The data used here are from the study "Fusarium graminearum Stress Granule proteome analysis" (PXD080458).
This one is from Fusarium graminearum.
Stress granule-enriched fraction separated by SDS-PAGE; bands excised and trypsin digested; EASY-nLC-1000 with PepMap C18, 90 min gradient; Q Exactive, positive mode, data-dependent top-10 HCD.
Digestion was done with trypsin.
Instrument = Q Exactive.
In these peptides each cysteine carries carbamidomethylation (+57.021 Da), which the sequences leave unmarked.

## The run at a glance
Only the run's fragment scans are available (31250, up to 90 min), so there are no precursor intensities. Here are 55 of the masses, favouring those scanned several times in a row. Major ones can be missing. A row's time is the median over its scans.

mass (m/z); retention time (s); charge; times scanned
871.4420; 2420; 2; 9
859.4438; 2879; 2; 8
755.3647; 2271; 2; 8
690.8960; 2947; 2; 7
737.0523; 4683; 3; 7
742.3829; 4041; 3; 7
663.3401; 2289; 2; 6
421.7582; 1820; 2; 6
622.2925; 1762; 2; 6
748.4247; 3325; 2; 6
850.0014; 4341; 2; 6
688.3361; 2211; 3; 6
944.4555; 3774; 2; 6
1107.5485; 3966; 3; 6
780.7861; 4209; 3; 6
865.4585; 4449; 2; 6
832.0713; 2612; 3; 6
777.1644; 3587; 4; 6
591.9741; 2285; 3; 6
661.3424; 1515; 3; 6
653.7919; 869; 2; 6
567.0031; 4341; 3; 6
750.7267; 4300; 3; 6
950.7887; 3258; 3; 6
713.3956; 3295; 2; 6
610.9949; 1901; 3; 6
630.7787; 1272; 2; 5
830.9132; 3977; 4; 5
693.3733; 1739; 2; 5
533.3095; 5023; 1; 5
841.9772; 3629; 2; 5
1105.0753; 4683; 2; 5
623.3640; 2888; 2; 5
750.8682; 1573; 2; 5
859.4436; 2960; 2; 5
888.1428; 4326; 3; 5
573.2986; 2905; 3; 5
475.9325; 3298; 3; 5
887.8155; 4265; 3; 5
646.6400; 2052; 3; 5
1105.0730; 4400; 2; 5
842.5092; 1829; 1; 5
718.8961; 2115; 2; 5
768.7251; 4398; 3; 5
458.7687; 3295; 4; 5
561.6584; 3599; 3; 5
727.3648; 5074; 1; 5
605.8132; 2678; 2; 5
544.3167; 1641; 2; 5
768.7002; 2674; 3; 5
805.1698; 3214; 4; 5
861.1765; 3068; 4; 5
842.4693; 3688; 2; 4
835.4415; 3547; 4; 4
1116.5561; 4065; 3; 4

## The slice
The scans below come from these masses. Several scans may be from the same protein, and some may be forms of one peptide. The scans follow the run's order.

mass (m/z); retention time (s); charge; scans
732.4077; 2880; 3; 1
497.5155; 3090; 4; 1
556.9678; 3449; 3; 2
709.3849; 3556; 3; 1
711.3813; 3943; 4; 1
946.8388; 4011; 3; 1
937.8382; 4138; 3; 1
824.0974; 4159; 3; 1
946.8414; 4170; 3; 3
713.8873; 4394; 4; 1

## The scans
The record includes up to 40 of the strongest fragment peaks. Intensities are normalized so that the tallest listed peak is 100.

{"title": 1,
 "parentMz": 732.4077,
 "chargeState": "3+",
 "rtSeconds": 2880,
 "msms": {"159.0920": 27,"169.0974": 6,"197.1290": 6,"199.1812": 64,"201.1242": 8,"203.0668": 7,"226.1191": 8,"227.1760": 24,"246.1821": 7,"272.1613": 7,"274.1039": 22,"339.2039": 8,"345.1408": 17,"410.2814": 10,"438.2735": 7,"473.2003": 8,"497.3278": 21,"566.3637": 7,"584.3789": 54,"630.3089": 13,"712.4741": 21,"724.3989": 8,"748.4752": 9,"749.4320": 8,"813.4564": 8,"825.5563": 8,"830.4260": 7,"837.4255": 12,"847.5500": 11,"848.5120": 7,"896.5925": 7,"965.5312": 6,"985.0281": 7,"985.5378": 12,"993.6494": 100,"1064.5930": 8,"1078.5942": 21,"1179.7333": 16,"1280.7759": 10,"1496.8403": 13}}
Putative peptide: LLSDAAQSETWPAIKPQLVK (0.99)
Source protein: Ketol-acid reductoisomerase, mitochondrial (FG10118.1, I1S099, Gibberella zeae)
Peak labels: {"159.09": "immonium W", "169.10": "internal PA", "199.18": "a2", "201.12": "internal LS", "203.07": "internal SD", "226.12": "internal PQ", "227.18": "b2", "246.18": "y2", "274.10": "internal SDA", "339.20": "internal PQL", "345.14": "internal QSE", "438.27": "internal PQLV", "497.33": "y9^2", "584.38": "y5", "712.47": "y6", "825.56": "y7", "896.59": "y8", "985.03": "y18^2", "985.54": "y18^2 isotope", "993.65": "y9", "1179.73": "y10", "1280.78": "y11", "1496.84": "y13"}

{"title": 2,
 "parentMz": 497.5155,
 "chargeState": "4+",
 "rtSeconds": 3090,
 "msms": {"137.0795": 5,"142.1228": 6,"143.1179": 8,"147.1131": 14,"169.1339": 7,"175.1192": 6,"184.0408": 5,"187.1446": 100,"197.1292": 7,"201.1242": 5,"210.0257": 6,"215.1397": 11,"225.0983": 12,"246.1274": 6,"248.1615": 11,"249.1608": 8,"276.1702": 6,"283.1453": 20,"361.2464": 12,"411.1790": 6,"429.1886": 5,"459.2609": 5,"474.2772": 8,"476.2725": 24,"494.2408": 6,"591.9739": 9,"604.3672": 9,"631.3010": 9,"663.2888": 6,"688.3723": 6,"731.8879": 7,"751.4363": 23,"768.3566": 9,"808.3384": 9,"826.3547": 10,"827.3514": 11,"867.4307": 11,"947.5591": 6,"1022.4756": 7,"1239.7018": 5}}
Putative peptide: TLYFSHGFSPVFKDLTK (0.99)
Source protein: Ketol-acid reductoisomerase, mitochondrial (FG10118.1, I1S099, Gibberella zeae)
Peak labels: {"147.11": "y1", "187.14": "a2", "197.13": "b2-H2O", "215.14": "b2", "225.10": "internal SH", "248.16": "y2", "276.17": "internal FK", "361.25": "y3", "429.19": "internal FSHG", "476.27": "y4", "604.37": "y5", "688.37": "y12^2", "731.89": "y13^2", "751.44": "y6", "947.56": "y8", "1022.48": "b9-H2O"}

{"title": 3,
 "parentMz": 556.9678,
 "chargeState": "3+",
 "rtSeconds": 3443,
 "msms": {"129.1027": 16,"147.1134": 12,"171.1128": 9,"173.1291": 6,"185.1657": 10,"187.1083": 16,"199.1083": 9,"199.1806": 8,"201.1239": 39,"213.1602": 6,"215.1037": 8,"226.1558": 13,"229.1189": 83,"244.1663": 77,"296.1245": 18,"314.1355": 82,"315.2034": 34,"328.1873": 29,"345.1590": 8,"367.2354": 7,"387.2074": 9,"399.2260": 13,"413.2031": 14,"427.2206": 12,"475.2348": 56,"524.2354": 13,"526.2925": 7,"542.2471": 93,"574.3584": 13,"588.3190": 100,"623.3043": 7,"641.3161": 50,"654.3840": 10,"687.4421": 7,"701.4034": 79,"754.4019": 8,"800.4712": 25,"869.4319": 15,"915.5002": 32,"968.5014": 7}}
Putative peptide: VEVPTDIDVILCAPK (0.99)
Source protein: Ketol-acid reductoisomerase, mitochondrial (FG10118.1, I1S099, Gibberella zeae)
Peak labels: {"129.10": "y1-H2O", "147.11": "y1", "171.11": "internal PT-CO", "185.17": "internal VI-CO", "187.11": "internal DV-CO", "199.11": "internal PT", "201.12": "a2", "213.16": "internal VI", "215.10": "internal DV", "226.16": "y2-H2O", "229.12": "b2", "244.17": "y2", "296.12": "internal PTD-H2O", "314.14": "internal PTD", "315.20": "y3", "328.19": "b3", "345.16": "internal LCA", "387.21": "internal ILC", "413.20": "internal VPTD", "427.22": "internal EVPT", "475.23": "y4", "526.29": "b5", "542.25": "internal PTDID", "588.32": "y5", "623.30": "b6-H2O", "641.32": "b6", "701.40": "y6", "754.40": "b7", "800.47": "y7", "869.43": "b8", "915.50": "y8", "968.50": "b9"}

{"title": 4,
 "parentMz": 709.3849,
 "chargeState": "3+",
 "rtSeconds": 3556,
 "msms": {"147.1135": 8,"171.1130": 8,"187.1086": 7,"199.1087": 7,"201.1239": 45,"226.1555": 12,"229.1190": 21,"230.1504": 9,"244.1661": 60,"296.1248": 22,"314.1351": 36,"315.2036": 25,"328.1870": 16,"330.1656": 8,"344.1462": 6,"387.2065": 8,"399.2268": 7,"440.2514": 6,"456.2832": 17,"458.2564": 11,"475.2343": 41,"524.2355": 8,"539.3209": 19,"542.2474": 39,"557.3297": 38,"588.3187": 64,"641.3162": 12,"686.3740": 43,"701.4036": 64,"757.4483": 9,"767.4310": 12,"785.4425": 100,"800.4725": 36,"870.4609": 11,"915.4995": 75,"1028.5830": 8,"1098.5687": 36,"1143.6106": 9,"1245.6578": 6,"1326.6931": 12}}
Relative to scan 3, the neutral mass is about 457.25 Da heavier. Recurring here: scan 3's y1, y2, y3, y4, y5, y6, y7 and y8. Moved by the same mass: scan 3's b2 to 686.37 (b6 here), b3 to 785.44 (b7 here), b6 to 1098.57 (b10 here), b8 to 1326.69 (b12 here).
Putative peptide: DLTKVEVPTDIDVILCAPK (0.99)
Source protein: Ketol-acid reductoisomerase, mitochondrial (FG10118.1, I1S099, Gibberella zeae)
Peak labels: {"147.11": "y1", "171.11": "internal PT-CO", "199.11": "internal PT", "201.12": "a2", "226.16": "y2-H2O", "229.12": "b2", "230.15": "internal TK", "244.17": "y2", "296.12": "internal PTD-H2O", "314.14": "internal PTD", "315.20": "y3", "328.19": "internal VEV", "330.17": "b3", "344.15": "internal DID", "387.21": "internal ILC", "440.25": "b4-H2O", "456.28": "internal KVEV", "475.23": "y4", "539.32": "b5-H2O", "542.25": "internal PTDID", "557.33": "b5", "588.32": "y5", "641.32": "internal PTDIDV", "686.37": "b6", "701.40": "y6", "757.45": "a7", "767.43": "b7-H2O", "785.44": "b7", "800.47": "y7", "915.50": "y8", "1028.58": "y9", "1098.57": "b10", "1143.61": "y10", "1326.69": "b12"}

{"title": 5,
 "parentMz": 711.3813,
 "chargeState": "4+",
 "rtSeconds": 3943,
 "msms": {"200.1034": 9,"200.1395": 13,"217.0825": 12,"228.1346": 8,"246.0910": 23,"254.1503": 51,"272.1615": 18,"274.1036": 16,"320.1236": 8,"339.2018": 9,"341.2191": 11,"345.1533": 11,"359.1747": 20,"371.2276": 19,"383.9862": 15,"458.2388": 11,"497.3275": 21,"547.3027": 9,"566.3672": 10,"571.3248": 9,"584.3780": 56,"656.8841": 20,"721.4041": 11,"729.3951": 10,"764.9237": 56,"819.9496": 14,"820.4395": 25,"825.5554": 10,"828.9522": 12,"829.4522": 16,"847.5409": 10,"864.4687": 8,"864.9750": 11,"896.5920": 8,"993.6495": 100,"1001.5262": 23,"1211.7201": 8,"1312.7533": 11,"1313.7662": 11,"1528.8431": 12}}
Compared with scan 1, this peptide measures about 647.29 Da heavier. Recurring here: that scan's y5, y7, y8, y9 and y9^2.
Putative peptide: GTIVMNLLSDAAQSETW[Dioxidation]PAIKPQLVK (0.90)
Source protein: Ketol-acid reductoisomerase, mitochondrial (FG10118.1, I1S099, Gibberella zeae)
Peak labels: {"200.10": "internal AQ", "200.14": "internal NL-CO", "217.08": "internal SE", "228.13": "internal NL", "246.09": "internal MN", "254.15": "b3-H2O", "272.16": "b3", "274.10": "internal SDA", "320.12": "internal TW[Dioxidation]", "339.20": "internal PQL", "341.22": "internal NLL", "359.17": "internal MNL", "371.23": "b4", "497.33": "y9^2", "584.38": "y5", "656.88": "y11^2", "721.40": "y12^2", "729.40": "b7", "764.92": "y13^2", "819.95": "y14-H2O^2", "820.44": "y14-NH3^2", "825.56": "y7", "828.95": "y14^2", "829.45": "y14^2 isotope", "864.47": "y15^2", "864.98": "y15^2 isotope", "896.59": "y8", "993.65": "y9", "1211.72": "y10", "1312.75": "y11", "1313.77": "y11 isotope", "1528.84": "y13"}

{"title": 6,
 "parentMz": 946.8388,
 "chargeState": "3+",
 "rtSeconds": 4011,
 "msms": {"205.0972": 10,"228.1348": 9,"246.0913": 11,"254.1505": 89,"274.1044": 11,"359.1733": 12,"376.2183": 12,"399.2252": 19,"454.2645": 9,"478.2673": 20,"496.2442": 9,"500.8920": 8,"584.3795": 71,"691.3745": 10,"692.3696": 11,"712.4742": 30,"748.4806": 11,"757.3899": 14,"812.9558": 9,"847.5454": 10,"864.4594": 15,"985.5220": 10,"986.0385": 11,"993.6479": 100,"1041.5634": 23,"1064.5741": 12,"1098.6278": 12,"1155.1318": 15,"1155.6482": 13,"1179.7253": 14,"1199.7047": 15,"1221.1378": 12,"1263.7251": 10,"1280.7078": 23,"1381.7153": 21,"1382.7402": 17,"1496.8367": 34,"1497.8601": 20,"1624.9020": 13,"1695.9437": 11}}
Putative peptide: GT[Formyl]IVMNLLSDAAQSETWPAIKPQLVK (0.20); or [Formyl]-GTIVMNLLSDAAQSETWPAIKPQLVK (0.05); or anything else (0.75)
Source protein: Ketol-acid reductoisomerase, mitochondrial (FG10118.1, I1S099, Gibberella zeae), if the peptide is right
Peak labels (top candidate): {"228.13": "internal NL", "246.09": "internal MN", "274.10": "internal SDA", "359.17": "internal MNL", "399.23": "b4", "584.38": "y5", "712.47": "y6", "757.39": "b7", "812.96": "y14^2", "993.65": "y9", "1041.56": "y19^2", "1155.13": "y21^2", "1179.73": "y10", "1382.74": "y25-NH3^2", "1496.84": "y13", "1624.90": "y14", "1695.94": "y15"}

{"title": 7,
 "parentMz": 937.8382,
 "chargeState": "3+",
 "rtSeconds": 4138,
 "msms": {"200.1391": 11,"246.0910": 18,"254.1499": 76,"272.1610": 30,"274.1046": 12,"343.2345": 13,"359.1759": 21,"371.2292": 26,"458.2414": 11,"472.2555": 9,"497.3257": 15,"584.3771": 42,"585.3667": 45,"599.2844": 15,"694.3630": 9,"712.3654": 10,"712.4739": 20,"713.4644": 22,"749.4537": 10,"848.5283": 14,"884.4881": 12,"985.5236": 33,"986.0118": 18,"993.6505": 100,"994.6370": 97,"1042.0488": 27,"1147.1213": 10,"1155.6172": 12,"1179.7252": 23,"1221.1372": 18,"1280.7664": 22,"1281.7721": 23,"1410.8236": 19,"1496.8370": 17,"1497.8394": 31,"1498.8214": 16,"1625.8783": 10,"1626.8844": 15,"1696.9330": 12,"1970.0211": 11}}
Relative to scan 5, the neutral mass is about 31.00 Da lighter. Shared peaks include that scan's b3, b4, y5, y9 and y9^2.
Putative peptide: GTIVMNLLSDAAQ[Deamidated]SETWPAIKPQLVK (0.95)
Source protein: Ketol-acid reductoisomerase, mitochondrial (FG10118.1, I1S099, Gibberella zeae)
Peak labels: {"246.09": "internal MN", "254.15": "b3-H2O", "272.16": "b3", "274.10": "internal SDA", "343.23": "a4", "359.18": "internal MNL", "371.23": "b4", "458.24": "internal IVMN", "472.26": "internal MNLL", "497.33": "y9^2", "584.38": "y5", "599.28": "b6-NH3", "712.37": "b7-NH3", "712.47": "y6", "884.49": "y16^2", "985.52": "y18^2", "993.65": "y9", "1042.05": "y19^2", "1147.12": "y21-NH3^2", "1155.62": "y21^2", "1179.73": "y10", "1221.14": "y22^2", "1280.77": "y11", "1281.77": "y11 isotope", "1496.84": "y13", "1497.84": "y13 isotope", "1625.88": "y14", "1626.88": "y14 isotope", "1696.93": "y15", "1970.02": "y18"}

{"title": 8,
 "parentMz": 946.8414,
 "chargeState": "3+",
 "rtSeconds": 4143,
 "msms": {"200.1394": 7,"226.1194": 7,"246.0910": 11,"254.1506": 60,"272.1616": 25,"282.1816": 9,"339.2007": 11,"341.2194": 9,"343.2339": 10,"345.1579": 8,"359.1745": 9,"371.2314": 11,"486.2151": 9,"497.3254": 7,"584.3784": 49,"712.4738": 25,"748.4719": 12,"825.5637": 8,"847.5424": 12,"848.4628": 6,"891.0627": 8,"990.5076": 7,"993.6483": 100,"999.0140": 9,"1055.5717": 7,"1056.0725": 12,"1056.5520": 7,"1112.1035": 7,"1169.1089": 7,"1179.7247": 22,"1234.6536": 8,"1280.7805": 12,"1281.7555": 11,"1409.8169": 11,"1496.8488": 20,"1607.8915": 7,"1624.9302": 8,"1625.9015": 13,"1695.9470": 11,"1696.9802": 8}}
Against scan 5, the neutral mass is about 3.99 Da lighter. Shared peaks include that scan's b3, b4, y5, y7, y9 and y9^2.
Putative peptide: GTIVMNLLS[Formyl]DAAQSETWPAIKPQLVK (0.85); or anything else (0.15)
Source protein: Ketol-acid reductoisomerase, mitochondrial (FG10118.1, I1S099, Gibberella zeae)
Peak labels: {"226.12": "internal PQ", "246.09": "internal MN", "254.15": "b3-H2O", "272.16": "b3", "282.18": "internal PAI", "339.20": "internal PQL", "341.22": "internal NLL", "343.23": "a4", "345.16": "internal VMN", "359.17": "internal MNL", "371.23": "b4", "497.33": "y9^2", "584.38": "y5", "712.47": "y6", "825.56": "y7", "848.46": "y15^2", "990.51": "y18-NH3^2", "993.65": "y9", "999.01": "y18^2", "1055.57": "y19^2", "1056.07": "y19^2 isotope", "1112.10": "y20^2", "1169.11": "y21^2", "1179.72": "y10", "1234.65": "y22^2", "1280.78": "y11", "1409.82": "y12", "1496.85": "y13", "1607.89": "y14-NH3", "1624.93": "y14", "1695.95": "y15"}

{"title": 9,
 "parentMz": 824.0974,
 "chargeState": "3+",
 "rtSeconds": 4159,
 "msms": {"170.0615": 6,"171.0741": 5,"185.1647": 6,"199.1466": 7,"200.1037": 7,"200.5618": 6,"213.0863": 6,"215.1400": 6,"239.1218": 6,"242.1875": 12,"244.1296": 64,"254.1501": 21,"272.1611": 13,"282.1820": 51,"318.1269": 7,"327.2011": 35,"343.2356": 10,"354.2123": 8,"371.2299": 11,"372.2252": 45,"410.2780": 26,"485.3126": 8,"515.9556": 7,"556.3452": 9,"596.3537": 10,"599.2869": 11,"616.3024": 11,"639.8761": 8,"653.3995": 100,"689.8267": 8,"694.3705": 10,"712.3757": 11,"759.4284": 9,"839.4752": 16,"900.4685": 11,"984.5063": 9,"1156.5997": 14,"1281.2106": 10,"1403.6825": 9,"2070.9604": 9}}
Compared with scan 5, the neutral mass is about 372.23 Da lighter. The peaks in common include scan 5's b3 and b4. Shifted by that mass: scan 5's y10 to 839.48 (y7 here), y13 to 1156.60 (y10 here).
Putative peptide: GTIVMNLLSDAAQSETWPAIKPQ (0.90)
Source protein: Ketol-acid reductoisomerase, mitochondrial (FG10118.1, I1S099, Gibberella zeae)
Peak labels: {"200.10": "internal AQ", "215.14": "internal TI", "242.19": "internal IK", "244.13": "y2", "254.15": "b3-H2O", "272.16": "b3", "282.18": "internal PAI", "327.20": "y6^2", "343.24": "a4", "354.21": "y3-H2O", "371.23": "b4", "372.23": "y3", "410.28": "internal PAIK", "485.31": "y4", "556.35": "y5", "599.29": "b6-NH3", "653.40": "y6", "712.38": "b7-NH3", "839.48": "y7", "1156.60": "y10"}

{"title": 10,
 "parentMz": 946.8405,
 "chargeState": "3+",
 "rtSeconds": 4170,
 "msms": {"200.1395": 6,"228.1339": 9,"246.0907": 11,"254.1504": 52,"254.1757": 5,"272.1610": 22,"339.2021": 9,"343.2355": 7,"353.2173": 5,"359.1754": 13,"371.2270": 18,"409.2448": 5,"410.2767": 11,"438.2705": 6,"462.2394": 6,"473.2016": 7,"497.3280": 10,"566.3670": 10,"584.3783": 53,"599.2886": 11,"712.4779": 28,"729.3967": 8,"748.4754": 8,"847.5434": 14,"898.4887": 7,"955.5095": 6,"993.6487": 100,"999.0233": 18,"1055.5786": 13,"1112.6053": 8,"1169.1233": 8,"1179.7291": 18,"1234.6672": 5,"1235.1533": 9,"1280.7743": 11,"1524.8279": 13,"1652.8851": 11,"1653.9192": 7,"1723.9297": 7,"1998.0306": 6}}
The same precursor as scan 8 and at about the same time. A modification may sit on another residue here, which would move the fragments between the two sites. Shared peaks include that scan's y9, y9^2, y10, y11, y18^2, y19^2, y21^2 and y22^2.
Putative peptide: GTIVMNLLSDAAQS[Formyl]ETWPAIKPQLVK (0.85); or anything else (0.15)
Source protein: Ketol-acid reductoisomerase, mitochondrial (FG10118.1, I1S099, Gibberella zeae)
Peak labels: {"200.14": "internal NL-CO", "228.13": "internal NL", "246.09": "internal MN", "254.15": "b3-H2O", "272.16": "b3", "339.20": "internal PQL", "343.24": "a4", "353.22": "b4-H2O", "359.18": "internal MNL", "371.23": "b4", "410.28": "internal PAIK", "438.27": "internal PQLV", "497.33": "y9^2", "584.38": "y5", "599.29": "b6-NH3", "712.48": "y6", "729.40": "b7", "955.51": "y17^2", "993.65": "y9", "999.02": "y18^2", "1055.58": "y19^2", "1169.12": "y21^2", "1179.73": "y10", "1234.67": "y22^2", "1280.77": "y11", "1524.83": "y13", "1652.89": "y14", "1723.93": "y15"}

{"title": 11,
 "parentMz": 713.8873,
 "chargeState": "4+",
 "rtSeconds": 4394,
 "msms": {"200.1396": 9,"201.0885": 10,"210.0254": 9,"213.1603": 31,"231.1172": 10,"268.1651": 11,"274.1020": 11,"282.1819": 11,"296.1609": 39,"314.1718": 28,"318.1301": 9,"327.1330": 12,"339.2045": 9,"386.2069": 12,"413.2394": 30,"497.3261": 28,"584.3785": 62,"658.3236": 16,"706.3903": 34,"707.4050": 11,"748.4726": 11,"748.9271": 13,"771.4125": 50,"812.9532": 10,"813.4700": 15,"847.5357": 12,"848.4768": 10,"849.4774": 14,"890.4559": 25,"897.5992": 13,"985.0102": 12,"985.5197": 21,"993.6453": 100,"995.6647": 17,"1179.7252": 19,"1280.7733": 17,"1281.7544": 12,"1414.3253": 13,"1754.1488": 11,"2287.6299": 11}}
Against scan 5, the neutral mass is about 10.02 Da heavier. The peaks in common include scan 5's y5, y9 and y9^2.
Putative peptide: [Acetyl]-GTIVMNLLSDAAQSETWPAIKPQLVK (0.85); or anything else (0.15)
Source protein: Ketol-acid reductoisomerase, mitochondrial (FG10118.1, I1S099, Gibberella zeae)
Peak labels: {"201.09": "b2", "213.16": "internal IV", "231.12": "internal VM", "274.10": "internal SDA", "282.18": "internal PAI", "296.16": "b3-H2O", "314.17": "b3", "318.13": "internal SET", "339.20": "internal PQL", "413.24": "b4", "497.33": "y9^2", "584.38": "y5", "658.32": "b6", "748.93": "y13^2", "771.41": "b7", "812.95": "y14^2", "848.48": "y15^2", "993.65": "y9", "1179.73": "y10", "1280.77": "y11"}

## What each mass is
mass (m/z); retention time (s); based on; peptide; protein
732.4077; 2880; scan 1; LLSDAAQSETWPAIKPQLVK; Ketol-acid reductoisomerase, mitochondrial (I1S099)
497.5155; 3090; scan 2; TLYFSHGFSPVFKDLTK; Ketol-acid reductoisomerase, mitochondrial (I1S099)
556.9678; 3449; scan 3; VEVPTDIDVILCAPK; Ketol-acid reductoisomerase, mitochondrial (I1S099)
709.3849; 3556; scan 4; DLTKVEVPTDIDVILCAPK; Ketol-acid reductoisomerase, mitochondrial (I1S099)
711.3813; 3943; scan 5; GTIVMNLLSDAAQSETW[Dioxidation]PAIKPQLVK; Ketol-acid reductoisomerase, mitochondrial (I1S099)
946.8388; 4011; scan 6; GT[Formyl]IVMNLLSDAAQSETWPAIKPQLVK (only a guess); Ketol-acid reductoisomerase, mitochondrial (I1S099), if the peptide is right
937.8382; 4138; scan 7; GTIVMNLLSDAAQ[Deamidated]SETWPAIKPQLVK; Ketol-acid reductoisomerase, mitochondrial (I1S099)
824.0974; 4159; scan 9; GTIVMNLLSDAAQSETWPAIKPQ; Ketol-acid reductoisomerase, mitochondrial (I1S099)
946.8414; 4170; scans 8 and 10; GTIVMNLLSDAAQS[Formyl]ETWPAIKPQLVK; Ketol-acid reductoisomerase, mitochondrial (I1S099)
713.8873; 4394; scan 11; [Acetyl]-GTIVMNLLSDAAQSETWPAIKPQLVK; Ketol-acid reductoisomerase, mitochondrial (I1S099)

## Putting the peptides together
- Scans 1, 2, 3, 4, 5, 7, 8, 9, 10 and 11: 6 peptides of Ketol-acid reductoisomerase, mitochondrial (FG10118.1, I1S099, Gibberella zeae). These scans cover residues 147-172 and 175-206 of its 405 residues. Scan 6 may belong here too.